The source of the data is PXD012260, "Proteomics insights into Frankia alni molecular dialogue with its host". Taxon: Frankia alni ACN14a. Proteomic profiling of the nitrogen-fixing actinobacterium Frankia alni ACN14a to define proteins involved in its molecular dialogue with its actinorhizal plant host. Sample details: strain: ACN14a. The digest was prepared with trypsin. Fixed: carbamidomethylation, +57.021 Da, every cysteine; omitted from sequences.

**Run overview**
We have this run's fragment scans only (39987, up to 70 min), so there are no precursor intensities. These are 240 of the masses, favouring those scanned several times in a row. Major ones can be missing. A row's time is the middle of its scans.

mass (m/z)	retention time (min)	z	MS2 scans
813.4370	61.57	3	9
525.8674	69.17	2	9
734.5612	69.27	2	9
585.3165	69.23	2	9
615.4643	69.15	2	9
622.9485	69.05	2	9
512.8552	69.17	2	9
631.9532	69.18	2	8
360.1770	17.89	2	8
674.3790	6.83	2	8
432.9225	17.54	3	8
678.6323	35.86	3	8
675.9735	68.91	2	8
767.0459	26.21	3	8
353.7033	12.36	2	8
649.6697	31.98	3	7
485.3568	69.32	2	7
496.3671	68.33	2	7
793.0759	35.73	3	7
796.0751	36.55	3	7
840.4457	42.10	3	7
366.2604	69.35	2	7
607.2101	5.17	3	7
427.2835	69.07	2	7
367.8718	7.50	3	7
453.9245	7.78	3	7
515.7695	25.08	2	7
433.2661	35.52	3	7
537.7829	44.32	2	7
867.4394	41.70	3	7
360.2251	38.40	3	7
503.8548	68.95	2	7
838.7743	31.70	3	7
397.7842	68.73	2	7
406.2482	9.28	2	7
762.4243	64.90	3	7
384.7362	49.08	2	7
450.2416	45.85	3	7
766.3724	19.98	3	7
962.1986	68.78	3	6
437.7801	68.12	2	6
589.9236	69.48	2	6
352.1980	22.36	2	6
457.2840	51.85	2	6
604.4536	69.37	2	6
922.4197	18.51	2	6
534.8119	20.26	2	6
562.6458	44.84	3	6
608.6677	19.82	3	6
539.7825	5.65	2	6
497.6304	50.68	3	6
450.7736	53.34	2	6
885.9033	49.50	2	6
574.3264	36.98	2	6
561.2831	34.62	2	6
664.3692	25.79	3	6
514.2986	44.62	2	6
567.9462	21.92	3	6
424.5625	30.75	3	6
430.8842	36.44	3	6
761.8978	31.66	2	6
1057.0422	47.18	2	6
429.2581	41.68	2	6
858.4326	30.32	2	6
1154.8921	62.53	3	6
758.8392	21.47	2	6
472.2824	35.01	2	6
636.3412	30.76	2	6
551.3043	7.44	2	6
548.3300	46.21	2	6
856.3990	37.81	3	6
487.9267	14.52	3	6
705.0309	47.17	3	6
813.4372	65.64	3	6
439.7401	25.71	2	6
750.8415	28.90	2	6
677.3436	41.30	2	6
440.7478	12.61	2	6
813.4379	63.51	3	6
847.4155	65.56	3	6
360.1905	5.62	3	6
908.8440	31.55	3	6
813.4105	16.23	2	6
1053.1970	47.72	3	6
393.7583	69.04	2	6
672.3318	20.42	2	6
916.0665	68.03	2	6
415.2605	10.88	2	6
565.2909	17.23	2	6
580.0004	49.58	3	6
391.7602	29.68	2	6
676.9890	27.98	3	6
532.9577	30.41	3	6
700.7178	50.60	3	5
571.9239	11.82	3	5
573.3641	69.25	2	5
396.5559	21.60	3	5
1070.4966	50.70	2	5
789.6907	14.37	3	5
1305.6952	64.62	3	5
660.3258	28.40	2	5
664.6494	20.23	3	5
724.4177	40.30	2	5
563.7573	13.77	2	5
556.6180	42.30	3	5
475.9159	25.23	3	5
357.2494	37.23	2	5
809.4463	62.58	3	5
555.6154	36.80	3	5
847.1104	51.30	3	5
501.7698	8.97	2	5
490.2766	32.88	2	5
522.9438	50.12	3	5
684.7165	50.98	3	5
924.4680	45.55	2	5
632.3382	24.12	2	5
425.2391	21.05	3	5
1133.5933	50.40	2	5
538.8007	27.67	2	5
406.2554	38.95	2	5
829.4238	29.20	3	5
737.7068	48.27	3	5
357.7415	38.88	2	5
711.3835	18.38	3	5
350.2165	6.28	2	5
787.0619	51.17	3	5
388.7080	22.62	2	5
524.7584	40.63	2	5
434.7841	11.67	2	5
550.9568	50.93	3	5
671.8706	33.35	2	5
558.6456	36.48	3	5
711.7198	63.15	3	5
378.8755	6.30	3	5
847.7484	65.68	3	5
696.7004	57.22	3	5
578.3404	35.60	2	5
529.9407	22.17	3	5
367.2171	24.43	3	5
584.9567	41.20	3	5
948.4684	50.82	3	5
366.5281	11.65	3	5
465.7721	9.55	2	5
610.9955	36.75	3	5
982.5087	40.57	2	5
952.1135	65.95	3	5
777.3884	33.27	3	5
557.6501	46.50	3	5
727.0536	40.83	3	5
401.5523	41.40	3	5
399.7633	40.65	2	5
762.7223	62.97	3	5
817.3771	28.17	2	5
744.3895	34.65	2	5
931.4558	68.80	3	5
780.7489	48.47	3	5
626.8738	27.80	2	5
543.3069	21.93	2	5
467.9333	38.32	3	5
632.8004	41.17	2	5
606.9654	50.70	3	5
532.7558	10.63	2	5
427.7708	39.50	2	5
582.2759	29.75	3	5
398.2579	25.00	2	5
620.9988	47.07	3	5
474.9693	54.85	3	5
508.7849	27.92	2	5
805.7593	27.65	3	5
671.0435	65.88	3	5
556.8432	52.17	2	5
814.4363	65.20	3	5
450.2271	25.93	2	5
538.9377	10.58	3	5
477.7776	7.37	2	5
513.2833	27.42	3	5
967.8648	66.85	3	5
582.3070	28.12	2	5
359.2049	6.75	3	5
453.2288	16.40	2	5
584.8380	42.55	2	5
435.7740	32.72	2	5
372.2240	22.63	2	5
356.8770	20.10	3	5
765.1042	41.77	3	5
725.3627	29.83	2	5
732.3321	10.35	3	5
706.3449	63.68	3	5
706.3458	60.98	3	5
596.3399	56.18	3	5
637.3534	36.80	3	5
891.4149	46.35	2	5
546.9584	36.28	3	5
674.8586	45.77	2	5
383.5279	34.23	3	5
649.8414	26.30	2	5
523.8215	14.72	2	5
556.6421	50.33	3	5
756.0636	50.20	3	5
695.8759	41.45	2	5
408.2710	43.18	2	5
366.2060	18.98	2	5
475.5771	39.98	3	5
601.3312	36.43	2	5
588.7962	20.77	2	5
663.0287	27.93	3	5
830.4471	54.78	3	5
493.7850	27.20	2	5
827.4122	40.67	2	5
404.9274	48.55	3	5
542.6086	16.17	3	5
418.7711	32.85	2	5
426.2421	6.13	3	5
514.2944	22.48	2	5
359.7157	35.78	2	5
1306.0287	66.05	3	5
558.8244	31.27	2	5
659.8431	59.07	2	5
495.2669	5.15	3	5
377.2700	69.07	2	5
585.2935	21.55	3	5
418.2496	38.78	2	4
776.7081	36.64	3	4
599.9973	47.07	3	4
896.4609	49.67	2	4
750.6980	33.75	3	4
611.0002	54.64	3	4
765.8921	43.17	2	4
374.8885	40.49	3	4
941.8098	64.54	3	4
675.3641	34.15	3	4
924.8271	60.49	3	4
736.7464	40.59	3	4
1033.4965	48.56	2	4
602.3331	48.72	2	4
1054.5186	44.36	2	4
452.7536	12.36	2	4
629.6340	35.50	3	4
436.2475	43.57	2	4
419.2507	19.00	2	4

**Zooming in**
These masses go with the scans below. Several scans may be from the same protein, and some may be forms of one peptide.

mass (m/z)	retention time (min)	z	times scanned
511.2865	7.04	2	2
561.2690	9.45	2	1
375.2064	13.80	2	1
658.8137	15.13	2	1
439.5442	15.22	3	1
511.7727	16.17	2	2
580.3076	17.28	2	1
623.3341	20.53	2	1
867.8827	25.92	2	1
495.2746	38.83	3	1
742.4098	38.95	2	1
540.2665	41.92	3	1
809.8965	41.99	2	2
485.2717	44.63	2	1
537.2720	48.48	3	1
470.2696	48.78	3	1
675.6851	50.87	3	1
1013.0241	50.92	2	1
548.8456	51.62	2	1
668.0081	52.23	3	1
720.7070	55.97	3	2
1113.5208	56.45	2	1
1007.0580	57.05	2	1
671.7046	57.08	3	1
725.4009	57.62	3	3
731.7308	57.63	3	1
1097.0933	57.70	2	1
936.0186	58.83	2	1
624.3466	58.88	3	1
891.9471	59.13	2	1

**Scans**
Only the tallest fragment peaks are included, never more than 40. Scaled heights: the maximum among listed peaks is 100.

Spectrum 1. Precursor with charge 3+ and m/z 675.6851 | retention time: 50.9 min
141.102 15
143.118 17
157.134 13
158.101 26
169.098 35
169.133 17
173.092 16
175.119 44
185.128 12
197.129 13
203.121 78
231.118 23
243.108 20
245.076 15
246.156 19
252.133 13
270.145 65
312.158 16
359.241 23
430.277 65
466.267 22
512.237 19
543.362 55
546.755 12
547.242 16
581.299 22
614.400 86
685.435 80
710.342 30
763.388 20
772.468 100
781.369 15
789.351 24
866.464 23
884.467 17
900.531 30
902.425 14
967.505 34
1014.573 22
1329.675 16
Peptide: MVPATPVDEANQSAALALAR
Confidence: 99%
Ion assignments: 175.119 y1; 246.156 y2; 359.241 y3; 430.277 y4; 543.362 y5; 614.400 y6; 685.435 y7; 772.468 y8; 900.531 y9; 1014.573 y10; 1329.675 y13; 231.118 b2; 203.121 a2; 141.102 internal-PA-28; 157.134 internal-AL-28; 169.098 internal-PA; 169.133 internal-VP-28; 173.092 internal-AT; 185.128 internal-AL; 197.129 internal-VP; 243.108 internal-NQ; 245.076 internal-DE; 252.133 internal-PAT-18; 270.145 internal-PAT; 312.158 internal-PVD; 466.267 internal-PATPV; 512.237 internal-PVDEA

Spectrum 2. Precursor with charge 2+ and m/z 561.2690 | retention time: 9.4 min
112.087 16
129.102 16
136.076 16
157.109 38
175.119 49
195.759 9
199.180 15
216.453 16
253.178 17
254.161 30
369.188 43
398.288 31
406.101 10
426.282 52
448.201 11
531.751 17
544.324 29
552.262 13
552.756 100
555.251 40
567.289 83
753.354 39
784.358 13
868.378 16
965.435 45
Peptide: RPDADTQYR
Confidence: 99%
Ion assignments: 175.119 y1; 567.289 y4; 753.354 y6; 868.378 y7; 965.435 y8; 254.161 b2; 369.188 b3; 555.251 b5; 784.358 b7; 157.109 y1-18; 552.262 precursor-18^2; 552.756 precursor-17^2; 112.087 immonium R-17; 136.076 immonium Y

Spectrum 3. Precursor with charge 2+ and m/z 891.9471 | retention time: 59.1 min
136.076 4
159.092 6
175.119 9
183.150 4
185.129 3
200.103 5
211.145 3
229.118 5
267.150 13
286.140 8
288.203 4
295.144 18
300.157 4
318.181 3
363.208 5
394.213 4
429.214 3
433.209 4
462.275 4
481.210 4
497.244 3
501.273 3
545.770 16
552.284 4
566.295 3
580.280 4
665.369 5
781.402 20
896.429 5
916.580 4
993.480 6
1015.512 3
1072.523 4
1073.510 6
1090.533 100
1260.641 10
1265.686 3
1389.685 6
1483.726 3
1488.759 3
Peptide: FFVEGIPPDWSVSFR
Confidence: 99%
Ion assignments: 175.119 y1; 781.402 y6; 896.429 y7; 993.480 y8; 497.244 y8^2; 1090.533 y9; 545.770 y9^2; 1260.641 y11; 1389.685 y12; 1488.759 y13; 295.144 b2; 394.213 b3; 580.280 b5; 1072.523 y9-18; 1073.510 y9-17; 267.150 a2; 552.284 a5; 183.150 internal-IP-28; 211.145 internal-IP; 229.118 internal-VE; 286.140 internal-VEG; 300.157 internal-EGI; 433.209 internal-FVEG; 159.092 immonium W

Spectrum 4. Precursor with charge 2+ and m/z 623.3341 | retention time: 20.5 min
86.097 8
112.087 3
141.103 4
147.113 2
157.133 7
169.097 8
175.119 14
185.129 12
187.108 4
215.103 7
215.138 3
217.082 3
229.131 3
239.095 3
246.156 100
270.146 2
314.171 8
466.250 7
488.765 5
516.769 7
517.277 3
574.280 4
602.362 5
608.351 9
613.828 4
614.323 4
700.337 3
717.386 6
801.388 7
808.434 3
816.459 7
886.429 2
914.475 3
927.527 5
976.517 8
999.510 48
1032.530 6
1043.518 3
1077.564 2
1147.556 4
Peptide: no confident match

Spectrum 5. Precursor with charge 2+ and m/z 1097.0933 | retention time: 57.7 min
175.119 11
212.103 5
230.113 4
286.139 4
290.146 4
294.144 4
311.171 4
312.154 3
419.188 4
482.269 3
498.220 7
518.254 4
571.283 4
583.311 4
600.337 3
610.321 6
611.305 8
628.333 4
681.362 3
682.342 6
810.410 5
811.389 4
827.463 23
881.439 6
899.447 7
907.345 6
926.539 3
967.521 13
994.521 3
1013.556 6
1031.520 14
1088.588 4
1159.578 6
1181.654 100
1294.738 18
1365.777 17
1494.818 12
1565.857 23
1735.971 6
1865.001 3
Peptide: QTVEGIAEALPASVPVLVEDR
Confidence: 99%
Ion assignments: 175.119 y1; 290.146 y2; 419.188 y3; 518.254 y4; 827.463 y7; 926.539 y8; 1013.556 y9; 1181.654 y11; 1294.738 y12; 1365.777 y13; 1494.818 y14; 1565.857 y15; 1735.971 y17; 1865.001 y18; 230.113 b2; 628.333 b6; 899.447 b9; 212.103 b2-18; 311.171 b3-18; 312.154 b3-17; 498.220 b5-17; 610.321 b6-18; 611.305 b6-17; 681.362 b7-18; 682.342 b7-17; 811.389 b8-17; 881.439 b9-18; 994.521 b10-18; 600.337 a6; 1088.588 precursor-17^2; 286.139 internal-VEG

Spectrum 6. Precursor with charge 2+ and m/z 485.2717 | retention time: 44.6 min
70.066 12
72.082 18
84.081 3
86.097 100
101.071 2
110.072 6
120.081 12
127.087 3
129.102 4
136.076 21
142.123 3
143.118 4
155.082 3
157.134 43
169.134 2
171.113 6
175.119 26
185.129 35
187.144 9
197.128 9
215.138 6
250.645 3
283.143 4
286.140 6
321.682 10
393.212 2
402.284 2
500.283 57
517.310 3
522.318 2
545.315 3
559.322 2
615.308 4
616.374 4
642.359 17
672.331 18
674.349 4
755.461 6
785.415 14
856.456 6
Peptide: LALGDPLDR
Confidence: 99%
Ion assignments: 175.119 y1; 500.283 y4; 250.645 y4^2; 615.308 y5; 672.331 y6; 785.415 y7; 393.212 y7^2; 856.456 y8; 185.129 b2; 157.134 a2; 143.118 internal-LG-28; 171.113 internal-LG; 286.140 internal-LGD; 70.066 immonium P; 86.097 immonium L/I

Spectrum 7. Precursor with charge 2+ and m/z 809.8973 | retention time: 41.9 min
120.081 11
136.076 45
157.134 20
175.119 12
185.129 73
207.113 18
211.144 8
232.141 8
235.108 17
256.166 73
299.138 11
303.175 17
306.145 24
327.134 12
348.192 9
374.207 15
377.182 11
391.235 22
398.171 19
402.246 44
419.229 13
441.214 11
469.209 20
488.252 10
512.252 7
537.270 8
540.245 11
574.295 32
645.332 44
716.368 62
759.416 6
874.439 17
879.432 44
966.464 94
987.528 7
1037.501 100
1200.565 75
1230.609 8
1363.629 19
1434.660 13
Peptide: IAAYYASYAAGDVAGR
Confidence: 99%
Ion assignments: 175.119 y1; 232.141 y2; 303.175 y3; 402.246 y4; 574.295 y6; 645.332 y7; 716.368 y8; 879.432 y9; 966.464 y10; 1037.501 y11; 1200.565 y12; 1363.629 y13; 1434.660 y14; 185.129 b2; 256.166 b3; 419.229 b4; 157.134 a2; 391.235 a4; 207.113 internal-AY-28; 235.108 internal-AY; 299.138 internal-YY-28; 306.145 internal-AAY; 327.134 internal-YY; 398.171 internal-AYY; 469.209 internal-AAYY; 136.076 immonium Y

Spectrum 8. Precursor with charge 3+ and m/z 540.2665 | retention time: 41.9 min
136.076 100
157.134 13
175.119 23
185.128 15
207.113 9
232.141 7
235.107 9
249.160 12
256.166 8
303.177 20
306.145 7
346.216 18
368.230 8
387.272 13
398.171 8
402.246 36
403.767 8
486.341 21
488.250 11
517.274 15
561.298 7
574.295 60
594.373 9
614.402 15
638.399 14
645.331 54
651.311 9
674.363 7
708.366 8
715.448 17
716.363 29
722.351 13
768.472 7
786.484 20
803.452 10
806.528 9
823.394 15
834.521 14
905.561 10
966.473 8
The same neutral mass as scan 7, in a different charge state and at about the same time. Shared peaks include scan 7's y1, y2, y3, y4, y6, y7, y8 and y10.
Peptide: IAAYYASYAAGDVAGR
Confidence: 99%
Ion assignments: 175.119 y1; 232.141 y2; 303.177 y3; 402.246 y4; 517.274 y5; 574.295 y6; 645.331 y7; 716.363 y8; 966.473 y10; 185.128 b2; 256.166 b3; 722.351 b7-18; 157.134 a2; 207.113 internal-AY-28; 235.107 internal-AY; 306.145 internal-AAY; 398.171 internal-AYY; 136.076 immonium Y
Looks chimeric with: LGLRPTPVATQVVLR (3+, m/z 540.67): 387.272 y3; 486.341 y4; 614.402 y5; 638.399 b6; 715.448 y6; 786.484 y7; 834.521 b8; 905.561 b9

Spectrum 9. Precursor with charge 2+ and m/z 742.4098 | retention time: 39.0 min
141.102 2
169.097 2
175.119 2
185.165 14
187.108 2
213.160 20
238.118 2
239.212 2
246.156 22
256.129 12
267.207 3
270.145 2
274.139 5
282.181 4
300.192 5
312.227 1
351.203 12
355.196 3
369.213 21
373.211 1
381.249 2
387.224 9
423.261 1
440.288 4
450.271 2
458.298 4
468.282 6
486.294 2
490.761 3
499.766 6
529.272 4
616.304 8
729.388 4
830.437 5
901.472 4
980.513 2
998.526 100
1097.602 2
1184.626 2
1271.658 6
Peptide: LVSSVPATISPADAR
Confidence: 99%
Ion assignments: 175.119 y1; 246.156 y2; 529.272 y5; 616.304 y6; 729.388 y7; 830.437 y8; 901.472 y9; 998.526 y10; 499.766 y10^2; 1097.602 y11; 1184.626 y12; 1271.658 y13; 213.160 b2; 300.192 b3; 387.224 b4; 486.294 b5; 980.513 y10-18; 490.761 y10-18^2; 282.181 b3-18; 369.213 b4-18; 468.282 b5-18; 185.165 a2; 458.298 a5; 141.102 internal-PA-28; 169.097 internal-PA; 187.108 internal-VS; 238.118 internal-SPA-18; 256.129 internal-SPA; 270.145 internal-PAT; 274.139 internal-VSS; 355.196 internal-SVPA; 373.211 internal-VSSV

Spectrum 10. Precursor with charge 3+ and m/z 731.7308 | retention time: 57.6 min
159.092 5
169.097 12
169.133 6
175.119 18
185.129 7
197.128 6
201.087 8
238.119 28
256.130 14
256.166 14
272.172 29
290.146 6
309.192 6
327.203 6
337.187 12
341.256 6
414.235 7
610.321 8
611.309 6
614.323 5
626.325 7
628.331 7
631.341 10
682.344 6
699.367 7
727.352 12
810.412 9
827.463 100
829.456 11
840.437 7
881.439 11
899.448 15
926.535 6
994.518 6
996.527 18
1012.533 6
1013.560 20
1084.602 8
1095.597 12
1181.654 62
The same neutral mass as scan 5, in a different charge state and at about the same time. Recurring here: scan 5's b6, b9, y1, y2, y7, y8, y9 and y11.
Peptide: QTVEGIAEALPASVPVLVEDR
Confidence: 99%
Ion assignments: 175.119 y1; 290.146 y2; 631.341 y5; 827.463 y7; 414.235 y7^2; 926.535 y8; 1013.560 y9; 1084.602 y10; 1181.654 y11; 628.331 b6; 699.367 b7; 899.448 b9; 1012.533 b10; 610.321 b6-18; 611.309 b6-17; 682.344 b7-17; 881.439 b9-18; 994.518 b10-18; 169.097 internal-PA; 169.133 internal-VP-28; 185.129 internal-IA; 197.128 internal-VP; 201.087 internal-AE; 238.119 internal-PAS-18; 256.130 internal-PAS

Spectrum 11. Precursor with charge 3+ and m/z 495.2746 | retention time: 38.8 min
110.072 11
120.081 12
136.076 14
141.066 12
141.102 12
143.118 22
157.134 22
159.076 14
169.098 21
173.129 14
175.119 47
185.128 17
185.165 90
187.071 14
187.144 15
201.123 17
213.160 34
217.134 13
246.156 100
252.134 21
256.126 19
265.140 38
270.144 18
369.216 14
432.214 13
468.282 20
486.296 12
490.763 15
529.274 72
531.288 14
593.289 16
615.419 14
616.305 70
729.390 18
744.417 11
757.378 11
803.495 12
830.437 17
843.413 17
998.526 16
Same neutral mass as scan 9, at another charge and at about the same time. Recurring here: that scan's b5, y1, y2, y5, y6, y7, y8 and y10.
Peptide: LVSSVPATISPADAR
Confidence: 99%
Ion assignments: 175.119 y1; 246.156 y2; 529.274 y5; 265.140 y5^2; 616.305 y6; 729.390 y7; 830.437 y8; 998.526 y10; 213.160 b2; 486.296 b5; 490.763 y10-18^2; 369.216 b4-18; 468.282 b5-18; 185.165 a2; 141.102 internal-PA-28; 159.076 internal-AD-28; 169.098 internal-PA; 173.129 internal-IS-28; 187.071 internal-AD; 201.123 internal-IS; 252.134 internal-PAT-18; 270.144 internal-PAT

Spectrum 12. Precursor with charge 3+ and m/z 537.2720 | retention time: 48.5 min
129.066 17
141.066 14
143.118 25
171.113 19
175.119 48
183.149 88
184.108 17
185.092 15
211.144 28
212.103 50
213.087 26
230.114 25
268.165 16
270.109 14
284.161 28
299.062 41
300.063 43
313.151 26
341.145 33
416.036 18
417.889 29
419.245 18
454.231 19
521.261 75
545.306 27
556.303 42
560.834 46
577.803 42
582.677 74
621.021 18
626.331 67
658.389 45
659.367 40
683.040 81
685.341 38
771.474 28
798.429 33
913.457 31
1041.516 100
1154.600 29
Peptide: AGTEPLGADIEHMIR
Confidence: 99%
Ion assignments: 175.119 y1; 419.245 y3; 556.303 y4; 685.341 y5; 798.429 y6; 913.457 y7; 1041.516 y9; 521.261 y9^2; 1154.600 y10; 577.803 y10^2; 626.331 y11^2; 129.066 b2; 230.114 b3; 212.103 b3-18; 341.145 b4-18; 143.118 internal-LG-28; 171.113 internal-LG; 183.149 internal-PL-28; 211.144 internal-PL; 268.165 internal-PLG; 454.231 internal-PLGAD

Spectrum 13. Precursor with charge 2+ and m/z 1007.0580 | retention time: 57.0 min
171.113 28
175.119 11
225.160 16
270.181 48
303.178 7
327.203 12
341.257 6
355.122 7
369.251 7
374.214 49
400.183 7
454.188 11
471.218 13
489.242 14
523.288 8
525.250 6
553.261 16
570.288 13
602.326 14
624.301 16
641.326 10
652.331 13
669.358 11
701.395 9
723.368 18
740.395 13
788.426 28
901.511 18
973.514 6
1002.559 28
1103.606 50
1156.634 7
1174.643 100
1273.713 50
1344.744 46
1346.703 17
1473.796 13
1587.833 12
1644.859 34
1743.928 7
Peptide: VAVVGNEAVATTLSVIDAGAR
Confidence: 90%
Ion assignments: 175.119 y1; 303.178 y3; 374.214 y4; 489.242 y5; 602.326 y6; 701.395 y7; 788.426 y8; 901.511 y9; 1002.559 y10; 1103.606 y11; 1174.643 y12; 1273.713 y13; 1344.744 y14; 1473.796 y15; 1587.833 y16; 1644.859 y17; 1743.928 y18; 171.113 b2; 270.181 b3; 369.251 b4; 669.358 b7; 740.395 b8; 1156.634 y12-18; 523.288 b6-17; 652.331 b7-17; 723.368 b8-17; 341.257 a4; 327.203 internal-AVVG; 400.183 internal-VGNE

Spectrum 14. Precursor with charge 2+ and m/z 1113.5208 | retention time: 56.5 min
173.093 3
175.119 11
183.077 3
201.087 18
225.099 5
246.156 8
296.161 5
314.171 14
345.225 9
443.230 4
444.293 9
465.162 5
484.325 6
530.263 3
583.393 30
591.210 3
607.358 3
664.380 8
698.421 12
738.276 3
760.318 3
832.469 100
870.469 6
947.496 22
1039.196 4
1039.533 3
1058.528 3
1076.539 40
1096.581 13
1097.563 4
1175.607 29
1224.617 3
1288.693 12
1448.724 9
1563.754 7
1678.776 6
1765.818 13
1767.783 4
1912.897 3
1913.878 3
Peptide: EALFSDDCLVEDPAGYVVAR
Confidence: 99%
Ion assignments: 175.119 y1; 246.156 y2; 345.225 y3; 444.293 y4; 607.358 y5; 664.380 y6; 832.469 y8; 947.496 y9; 1076.539 y10; 1175.607 y11; 1288.693 y12; 1448.724 y13; 1563.754 y14; 1678.776 y15; 1765.818 y16; 201.087 b2; 314.171 b3; 1058.528 y10-18; 183.077 b2-18; 296.161 b3-18; 443.230 b4-18; 530.263 b5-18; 760.318 b7-18; 173.093 a2; 465.162 internal-FSDD

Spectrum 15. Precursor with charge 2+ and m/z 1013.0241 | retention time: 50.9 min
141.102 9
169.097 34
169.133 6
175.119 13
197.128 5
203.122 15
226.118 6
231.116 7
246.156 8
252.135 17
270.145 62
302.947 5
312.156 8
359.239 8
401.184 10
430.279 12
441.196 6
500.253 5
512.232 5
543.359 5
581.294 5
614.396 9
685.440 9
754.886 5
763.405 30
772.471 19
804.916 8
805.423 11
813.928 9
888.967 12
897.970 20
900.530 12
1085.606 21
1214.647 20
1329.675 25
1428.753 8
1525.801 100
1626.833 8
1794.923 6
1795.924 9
The same neutral mass as scan 1, at another charge and at about the same time. The peaks in common include that scan's y3, y4, y5, y6, y7, y8, y9 and y13.
Peptide: MVPATPVDEANQSAALALAR
Confidence: 99%
Ion assignments: 175.119 y1; 246.156 y2; 359.239 y3; 430.279 y4; 543.359 y5; 614.396 y6; 685.440 y7; 772.471 y8; 900.530 y9; 1085.606 y11; 1214.647 y12; 1329.675 y13; 1428.753 y14; 1525.801 y15; 763.405 y15^2; 1626.833 y16; 813.928 y16^2; 1794.923 y18; 897.970 y18^2; 231.116 b2; 500.253 b5; 754.886 y15-17^2; 804.916 y16-18^2; 805.423 y16-17^2; 888.967 y18-18^2; 203.122 a2; 141.102 internal-PA-28; 169.097 internal-PA; 169.133 internal-VP-28; 197.128 internal-VP; 252.135 internal-PAT-18; 270.145 internal-PAT; 312.156 internal-PVD; 441.196 internal-PVDE; 512.232 internal-PVDEA; 581.294 internal-PATPVD; 1795.924 y18 M+1

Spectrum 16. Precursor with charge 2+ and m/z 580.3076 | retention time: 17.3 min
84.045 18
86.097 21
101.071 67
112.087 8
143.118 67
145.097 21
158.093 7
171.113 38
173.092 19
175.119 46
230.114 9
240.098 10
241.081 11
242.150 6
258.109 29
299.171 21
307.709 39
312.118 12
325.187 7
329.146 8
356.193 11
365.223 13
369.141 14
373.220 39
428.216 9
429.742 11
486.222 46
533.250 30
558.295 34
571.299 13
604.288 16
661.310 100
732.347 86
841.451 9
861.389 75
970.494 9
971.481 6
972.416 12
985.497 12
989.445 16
Peptide: TAEEDRLVAR
Confidence: 99%
Ion assignments: 175.119 y1; 307.709 y5^2; 365.223 y6^2; 429.742 y7^2; 173.092 b2; 985.497 b9; 158.093 y1-17; 841.451 y7-17; 970.494 y8-17; 145.097 a2; 571.299 precursor-18^2; 84.045 immonium E-18; 86.097 immonium L/I; 112.087 immonium R-17
Looks chimeric with: GLQEAGACPTR (2+, m/z 580.28): 171.113 b2; 299.171 b3; 373.220 y3; 428.216 b4; 533.250 y4; 604.288 y5; 661.310 y6; 732.347 y7; 861.389 y8; 989.445 y9

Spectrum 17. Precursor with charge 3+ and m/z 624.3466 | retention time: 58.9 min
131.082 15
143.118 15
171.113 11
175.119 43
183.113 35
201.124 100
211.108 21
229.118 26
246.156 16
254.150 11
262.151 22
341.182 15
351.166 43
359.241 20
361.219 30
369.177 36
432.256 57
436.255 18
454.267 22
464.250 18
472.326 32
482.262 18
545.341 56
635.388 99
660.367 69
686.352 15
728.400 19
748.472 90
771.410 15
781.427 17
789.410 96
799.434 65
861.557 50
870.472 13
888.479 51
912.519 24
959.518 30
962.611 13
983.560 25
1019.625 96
Peptide: IPTFPTAALAVEDLAVSR
Confidence: 99%
Ion assignments: 175.119 y1; 262.151 y2; 361.219 y3; 432.256 y4; 545.341 y5; 660.367 y6; 789.410 y7; 888.479 y8; 959.518 y9; 728.400 b7; 799.434 b8; 912.519 b9; 983.560 b10; 870.472 y8-18; 781.427 b8-18; 143.118 internal-AV-28; 171.113 internal-AV; 201.124 internal-VE-28; 211.108 internal-VE-18; 229.118 internal-VE; 341.182 internal-PTAA; 454.267 internal-PTAAL

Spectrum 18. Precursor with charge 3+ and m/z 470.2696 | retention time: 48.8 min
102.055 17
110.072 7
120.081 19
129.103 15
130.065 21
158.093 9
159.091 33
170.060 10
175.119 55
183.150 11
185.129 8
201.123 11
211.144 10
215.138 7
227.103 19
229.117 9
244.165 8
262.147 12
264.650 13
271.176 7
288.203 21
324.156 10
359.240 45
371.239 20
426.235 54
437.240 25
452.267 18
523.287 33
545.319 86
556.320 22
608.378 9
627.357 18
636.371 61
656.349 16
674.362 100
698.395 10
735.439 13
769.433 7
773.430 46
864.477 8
Peptide: KAPEPLVEWALR
Confidence: 99%
Ion assignments: 175.119 y1; 288.203 y2; 359.240 y3; 545.319 y4; 674.362 y5; 773.430 y6; 426.235 b4; 523.287 b5; 262.147 b5^2; 636.371 b6; 735.439 b7; 864.477 b8; 158.093 y1-17; 271.176 y2-17; 264.650 y4-17^2; 656.349 y5-18; 608.378 a6; 183.150 internal-PL-28; 185.129 internal-AL; 201.123 internal-VE-28; 211.144 internal-PL; 227.103 internal-PE; 229.117 internal-VE; 324.156 internal-PEP; 437.240 internal-PEPL; 102.055 immonium E; 159.091 immonium W

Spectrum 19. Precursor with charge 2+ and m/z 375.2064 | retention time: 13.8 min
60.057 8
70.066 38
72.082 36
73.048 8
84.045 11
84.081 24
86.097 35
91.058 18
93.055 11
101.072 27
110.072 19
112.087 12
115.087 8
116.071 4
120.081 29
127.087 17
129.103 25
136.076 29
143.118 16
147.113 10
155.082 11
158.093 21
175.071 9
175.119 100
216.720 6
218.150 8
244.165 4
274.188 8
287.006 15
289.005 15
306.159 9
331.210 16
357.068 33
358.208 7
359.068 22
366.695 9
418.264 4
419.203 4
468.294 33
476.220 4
Peptide: no confident match

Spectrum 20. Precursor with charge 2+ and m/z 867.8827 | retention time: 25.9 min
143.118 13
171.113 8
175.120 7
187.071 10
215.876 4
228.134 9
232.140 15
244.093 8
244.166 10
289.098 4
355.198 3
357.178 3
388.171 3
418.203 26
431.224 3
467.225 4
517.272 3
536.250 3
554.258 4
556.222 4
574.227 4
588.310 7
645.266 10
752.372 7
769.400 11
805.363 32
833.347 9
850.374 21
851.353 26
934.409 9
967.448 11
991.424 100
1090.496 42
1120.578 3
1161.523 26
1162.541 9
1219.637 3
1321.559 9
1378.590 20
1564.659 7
Peptide: AVGEGCAVGEGCAVGEGR
Confidence: 99%
Ion assignments: 175.120 y1; 232.140 y2; 418.203 y4; 517.272 y5; 588.310 y6; 805.363 y8; 934.409 y9; 991.424 y10; 1090.496 y11; 1161.523 y12; 1321.559 y13; 1378.590 y14; 1564.659 y16; 171.113 b2; 228.134 b3; 357.178 b4; 574.227 b6; 645.266 b7; 556.222 b6-18; 143.118 a2; 187.071 internal-GE; 244.093 internal-GEG; 289.098 internal-GCA

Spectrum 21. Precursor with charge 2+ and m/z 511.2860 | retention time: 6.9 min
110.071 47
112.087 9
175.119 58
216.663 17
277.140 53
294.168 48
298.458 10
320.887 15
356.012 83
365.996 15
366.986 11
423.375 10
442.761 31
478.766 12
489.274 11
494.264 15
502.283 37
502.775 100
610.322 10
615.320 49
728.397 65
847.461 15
Peptide: HRLPTAGNR
Confidence: 99%
Ion assignments: 175.119 y1; 615.320 y6; 728.397 y7; 442.761 y8^2; 294.168 b2; 847.461 b8; 277.140 b2-17; 502.283 precursor-18^2; 502.775 precursor-17^2; 110.071 immonium H; 112.087 immonium R-17

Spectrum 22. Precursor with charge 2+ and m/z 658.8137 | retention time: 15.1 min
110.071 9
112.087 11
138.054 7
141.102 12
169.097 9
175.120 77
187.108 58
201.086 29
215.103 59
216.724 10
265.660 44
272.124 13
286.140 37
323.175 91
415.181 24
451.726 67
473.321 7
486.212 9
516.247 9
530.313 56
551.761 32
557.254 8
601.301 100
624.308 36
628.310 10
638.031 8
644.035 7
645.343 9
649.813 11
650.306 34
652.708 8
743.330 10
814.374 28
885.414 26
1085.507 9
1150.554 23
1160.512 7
Peptide: DVAEAADDAQRR
Confidence: 99%
Ion assignments: 175.120 y1; 530.313 y4; 645.343 y5; 451.726 y8^2; 516.247 y9^2; 551.761 y10^2; 601.301 y11^2; 215.103 b2; 286.140 b3; 415.181 b4; 486.212 b5; 557.254 b6; 628.310 y5-17; 814.374 y7-17; 885.414 y8-17; 1085.507 y10-17; 187.108 a2; 649.813 precursor-18^2; 650.306 precursor-17^2; 201.086 internal-AE; 272.124 internal-AEA; 112.087 immonium R-17

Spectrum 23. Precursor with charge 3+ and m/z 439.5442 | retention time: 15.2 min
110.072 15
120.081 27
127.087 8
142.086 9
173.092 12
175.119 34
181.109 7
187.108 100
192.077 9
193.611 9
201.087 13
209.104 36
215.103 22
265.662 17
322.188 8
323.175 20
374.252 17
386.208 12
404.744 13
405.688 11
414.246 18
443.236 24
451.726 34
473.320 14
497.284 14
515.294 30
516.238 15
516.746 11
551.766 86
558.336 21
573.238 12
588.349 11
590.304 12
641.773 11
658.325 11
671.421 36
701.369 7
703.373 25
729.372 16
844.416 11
The same neutral mass as scan 22, in a different charge state and at about the same time. Recurring here: that scan's b2, y1, y8^2 and y10^2.
Peptide: DVAEAADDAQRR
Confidence: 99%
Ion assignments: 175.119 y1; 265.662 y4^2; 323.175 y5^2; 451.726 y8^2; 551.766 y10^2; 215.103 b2; 187.108 a2; 173.092 internal-AE-28; 201.087 internal-AE

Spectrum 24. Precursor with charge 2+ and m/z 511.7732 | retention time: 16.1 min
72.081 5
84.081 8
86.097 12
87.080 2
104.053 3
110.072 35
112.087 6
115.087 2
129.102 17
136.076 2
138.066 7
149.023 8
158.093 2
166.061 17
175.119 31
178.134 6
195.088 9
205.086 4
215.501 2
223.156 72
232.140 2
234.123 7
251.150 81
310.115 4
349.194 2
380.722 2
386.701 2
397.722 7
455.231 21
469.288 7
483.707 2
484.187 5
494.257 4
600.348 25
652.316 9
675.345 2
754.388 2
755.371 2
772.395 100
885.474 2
Peptide: HLPGTAVGDR
Confidence: 90%
Ion assignments: 175.119 y1; 675.345 y7; 772.395 y8; 386.701 y8^2; 885.474 y9; 251.150 b2; 158.093 y1-17; 754.388 y8-18; 755.371 y8-17; 223.156 a2; 72.081 immonium V; 86.097 immonium L/I; 110.072 immonium H; 112.087 immonium R-17

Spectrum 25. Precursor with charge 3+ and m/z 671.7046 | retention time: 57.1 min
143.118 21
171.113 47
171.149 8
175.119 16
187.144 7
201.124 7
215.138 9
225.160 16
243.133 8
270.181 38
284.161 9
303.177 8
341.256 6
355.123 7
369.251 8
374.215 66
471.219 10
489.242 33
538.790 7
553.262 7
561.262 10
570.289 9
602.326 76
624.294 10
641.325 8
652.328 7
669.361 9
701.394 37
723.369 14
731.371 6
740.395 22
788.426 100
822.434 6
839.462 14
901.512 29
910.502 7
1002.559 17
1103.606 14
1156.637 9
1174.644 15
The same neutral mass as scan 13, at another charge and at about the same time. Recurring here: that scan's y5, y6, y7, y8, y9, y10, y11 and y12.
Peptide: VAVVGNEAVATTLSVIDAGAR
Confidence: 99%
Ion assignments: 175.119 y1; 303.177 y3; 374.215 y4; 489.242 y5; 602.326 y6; 701.394 y7; 788.426 y8; 901.512 y9; 1002.559 y10; 1103.606 y11; 1174.644 y12; 171.113 b2; 270.181 b3; 369.251 b4; 669.361 b7; 740.395 b8; 839.462 b9; 910.502 b10; 1156.637 y12-18; 652.328 b7-17; 723.369 b8-17; 822.434 b9-17; 143.118 a2; 341.256 a4; 187.144 internal-TL-28; 201.124 internal-LS; 215.138 internal-TL

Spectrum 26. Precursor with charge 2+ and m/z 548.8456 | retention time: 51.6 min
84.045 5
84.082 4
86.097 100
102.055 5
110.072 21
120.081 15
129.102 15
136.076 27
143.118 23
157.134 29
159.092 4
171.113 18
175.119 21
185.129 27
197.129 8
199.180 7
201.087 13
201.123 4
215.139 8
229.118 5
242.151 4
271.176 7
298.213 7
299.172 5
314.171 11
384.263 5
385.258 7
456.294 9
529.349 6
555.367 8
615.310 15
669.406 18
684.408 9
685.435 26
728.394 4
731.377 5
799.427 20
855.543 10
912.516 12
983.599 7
Peptide: LGAGLGVQLLR
Confidence: 99%
Ion assignments: 175.119 y1; 529.349 y4; 685.435 y6; 855.543 y8; 983.599 y10; 171.113 b2; 242.151 b3; 299.172 b4; 271.176 y2-17; 384.263 y3-17; 143.118 a2; 84.045 immonium Q-17; 86.097 immonium L/I
Looks chimeric with: ALLDEVAPLR (2+, m/z 548.82): 185.129 b2; 298.213 b3; 385.258 y3; 456.294 y4; 684.408 y6; 799.427 y7; 912.516 y8

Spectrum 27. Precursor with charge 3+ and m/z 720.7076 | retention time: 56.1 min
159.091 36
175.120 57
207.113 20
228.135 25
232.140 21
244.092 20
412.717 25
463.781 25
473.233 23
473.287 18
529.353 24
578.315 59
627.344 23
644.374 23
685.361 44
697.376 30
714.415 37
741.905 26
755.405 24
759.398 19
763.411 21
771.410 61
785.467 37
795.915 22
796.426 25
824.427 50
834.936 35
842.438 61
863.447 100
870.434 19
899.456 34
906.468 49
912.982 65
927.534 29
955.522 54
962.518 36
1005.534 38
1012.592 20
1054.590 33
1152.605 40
Peptide: GGLENVVTTHFVFDDAGLIR
Confidence: 90%
Ion assignments: 175.120 y1; 529.353 y5; 644.374 y6; 759.398 y7; 906.468 y8; 1005.534 y9; 1152.605 y10; 795.915 y14^2; 228.135 b3; 627.344 y6-17; 244.092 internal-DAG

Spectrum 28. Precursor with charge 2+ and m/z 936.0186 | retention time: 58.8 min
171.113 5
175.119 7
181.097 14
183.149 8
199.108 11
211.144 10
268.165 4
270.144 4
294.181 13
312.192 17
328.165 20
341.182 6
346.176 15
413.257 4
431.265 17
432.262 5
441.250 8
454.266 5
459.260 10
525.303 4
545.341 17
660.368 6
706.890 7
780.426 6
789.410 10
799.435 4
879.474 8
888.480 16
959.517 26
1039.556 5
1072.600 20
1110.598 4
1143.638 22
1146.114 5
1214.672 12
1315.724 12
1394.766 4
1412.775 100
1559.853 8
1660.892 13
Same neutral mass as scan 17, in a different charge state and at about the same time. The peaks in common include that scan's b8, y1, y4, y5, y6, y7, y8 and y9.
Peptide: IPTFPTAALAVEDLAVSR
Confidence: 99%
Ion assignments: 175.119 y1; 432.262 y4; 545.341 y5; 660.368 y6; 789.410 y7; 888.480 y8; 959.517 y9; 1072.600 y10; 1143.638 y11; 1214.672 y12; 1315.724 y13; 1412.775 y14; 706.890 y14^2; 1559.853 y15; 780.426 y15^2; 1660.892 y16; 879.474 y17^2; 211.144 b2; 312.192 b3; 459.260 b4; 799.435 b8; 1394.766 y14-18; 294.181 b3-18; 441.250 b4-18; 183.149 a2; 431.265 a4; 171.113 internal-AV; 181.097 internal-PT-18; 199.108 internal-PT; 270.144 internal-PTA; 328.165 internal-PTF-18; 341.182 internal-PTAA; 346.176 internal-PTF; 454.266 internal-PTAAL; 525.303 internal-PTAALA

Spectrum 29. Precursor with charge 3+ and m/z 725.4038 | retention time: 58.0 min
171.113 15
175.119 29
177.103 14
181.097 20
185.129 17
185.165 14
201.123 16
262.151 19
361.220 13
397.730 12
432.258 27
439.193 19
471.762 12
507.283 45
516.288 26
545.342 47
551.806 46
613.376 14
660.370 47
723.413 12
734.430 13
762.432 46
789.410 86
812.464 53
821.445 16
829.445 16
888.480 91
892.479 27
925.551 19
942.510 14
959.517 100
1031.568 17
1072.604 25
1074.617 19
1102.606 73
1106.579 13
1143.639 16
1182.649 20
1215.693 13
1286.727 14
Relative to scan 28, this peptide measures about 303.17 Da heavier. Shared peaks include scan 28's y4, y5, y6, y7, y8, y9, y10 and y11. Moved by the same mass: scan 28's b4 to 762.432 (b6 here), b8 to 1102.606 (b10 here).
Peptide: FRIPTFPTAALAVEDLAVSR
Confidence: 99%
Ion assignments: 175.119 y1; 262.151 y2; 361.220 y3; 432.258 y4; 545.342 y5; 660.370 y6; 789.410 y7; 888.480 y8; 959.517 y9; 1072.604 y10; 1143.639 y11; 762.432 b6; 1031.568 b9; 516.288 b9^2; 1102.606 b10; 551.806 b10^2; 1215.693 b11; 1286.727 b12; 471.762 b8-18^2; 507.283 b9-18^2; 1074.617 a10; 171.113 internal-AV; 185.129 internal-AL

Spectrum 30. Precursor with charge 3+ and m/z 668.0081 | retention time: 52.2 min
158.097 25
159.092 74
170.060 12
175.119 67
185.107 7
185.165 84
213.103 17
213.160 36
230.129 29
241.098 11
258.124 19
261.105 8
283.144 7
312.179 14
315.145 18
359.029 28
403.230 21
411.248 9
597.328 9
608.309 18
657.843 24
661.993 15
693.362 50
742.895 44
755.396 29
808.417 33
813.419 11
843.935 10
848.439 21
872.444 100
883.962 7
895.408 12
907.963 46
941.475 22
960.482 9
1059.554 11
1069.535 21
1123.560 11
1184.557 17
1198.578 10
Peptide: WAGAMVAVGAANVERDLDR as its M+1 isotope
Confidence: 99%
Ion assignments: 175.119 y1; 403.230 y3; 608.309 y11^2; 657.843 y12^2; 693.362 y13^2; 742.895 y14^2; 808.417 y15^2; 843.935 y16^2; 872.444 y17^2; 907.963 y18^2; 258.124 b2; 315.145 b3; 1069.535 y9-18; 1198.578 y11-17; 230.129 a2; 661.993 precursor-17^3; 159.092 immonium W

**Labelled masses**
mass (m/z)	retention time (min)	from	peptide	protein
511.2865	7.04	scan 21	HRLPTAGNR	Aminoglycoside phospho-transferase (Q0REI4)
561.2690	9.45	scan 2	RPDADTQYR	Beta-lactamase (Q0RBR2)
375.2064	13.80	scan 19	not assigned	-
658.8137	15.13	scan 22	DVAEAADDAQRR	Aminoglycoside phospho-transferase (Q0REI4)
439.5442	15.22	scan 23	DVAEAADDAQRR	Aminoglycoside phospho-transferase (Q0REI4)
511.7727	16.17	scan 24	HLPGTAVGDR	Beta-lactamase (Q0RBR2)
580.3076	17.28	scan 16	TAEEDRLVAR	Aminoglycoside phospho-transferase (Q0REI4)
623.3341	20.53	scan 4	not assigned	-
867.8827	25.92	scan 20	AVGEGCAVGEGCAVGEGR	Beta-lactamase (Q0RBR2)
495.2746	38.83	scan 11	LVSSVPATISPADAR	SnoaL-like domain-containing protein (Q0RHL1)
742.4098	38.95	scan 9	LVSSVPATISPADAR	SnoaL-like domain-containing protein (Q0RHL1)
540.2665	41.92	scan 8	IAAYYASYAAGDVAGR	SnoaL-like domain-containing protein (Q0RHL1)
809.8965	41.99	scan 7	IAAYYASYAAGDVAGR	SnoaL-like domain-containing protein (Q0RHL1)
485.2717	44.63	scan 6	LALGDPLDR	Beta-lactamase (Q0RBR2)
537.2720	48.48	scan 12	AGTEPLGADIEHMIR	Aminoglycoside phospho-transferase (Q0REI4)
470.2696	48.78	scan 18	KAPEPLVEWALR	Aminoglycoside phospho-transferase (Q0REI4)
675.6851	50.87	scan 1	MVPATPVDEANQSAALALAR	Aminoglycoside phospho-transferase (Q0REI4)
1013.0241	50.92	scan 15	MVPATPVDEANQSAALALAR	Aminoglycoside phospho-transferase (Q0REI4)
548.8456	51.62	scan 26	LGAGLGVQLLR	Beta-lactamase (Q0RBR2)
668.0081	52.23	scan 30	WAGAMVAVGAANVERDLDR as its M+1 isotope	Aminoglycoside phospho-transferase (Q0REI4)
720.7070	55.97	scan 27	GGLENVVTTHFVFDDAGLIR	SnoaL-like domain-containing protein (Q0RHL1)
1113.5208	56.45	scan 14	EALFSDDCLVEDPAGYVVAR	SnoaL-like domain-containing protein (Q0RHL1)
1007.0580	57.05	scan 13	VAVVGNEAVATTLSVIDAGAR	SnoaL-like domain-containing protein (Q0RHL1)
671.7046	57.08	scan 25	VAVVGNEAVATTLSVIDAGAR	SnoaL-like domain-containing protein (Q0RHL1)
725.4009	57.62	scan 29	FRIPTFPTAALAVEDLAVSR	Phosphohistidine phosphatase (Q0RNF4)
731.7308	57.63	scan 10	QTVEGIAEALPASVPVLVEDR	Phosphohistidine phosphatase (Q0RNF4)
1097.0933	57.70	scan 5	QTVEGIAEALPASVPVLVEDR	Phosphohistidine phosphatase (Q0RNF4)
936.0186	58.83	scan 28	IPTFPTAALAVEDLAVSR	Phosphohistidine phosphatase (Q0RNF4)
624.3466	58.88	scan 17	IPTFPTAALAVEDLAVSR	Phosphohistidine phosphatase (Q0RNF4)
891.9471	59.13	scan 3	FFVEGIPPDWSVSFR	SnoaL-like domain-containing protein (Q0RHL1)

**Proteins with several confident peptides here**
- Scans 1, 12, 15, 16, 18, 21, 22, 23 and 30: 7 peptides of Aminoglycoside phospho-transferase (FRAAL5493, Q0REI4). These scans cover residues 29-38, 129-140, 192-203, 207-215, 258-272 and 368-406 of its 472 residues.
- Scans 2, 6, 20, 24 and 26: 5 peptides of Beta-lactamase (FRAAL6499, Q0RBR2). These scans cover residues 56-73, 77-85, 107-125 and 296-306 of its 498 residues.
- Scans 3, 7, 8, 9, 11, 13, 14, 25 and 27: 6 peptides of SnoaL-like domain-containing protein (FRAAL4373, Q0RHL1). These scans cover residues 14-28, 31-66, 74-88 and 92-132 of its 159 residues.
- Scans 5, 10, 17, 28 and 29: 3 peptides of Phosphohistidine phosphatase (FRAAL2285, Q0RNF4). These scans cover residues 64-84 and 130-149 of its 180 residues.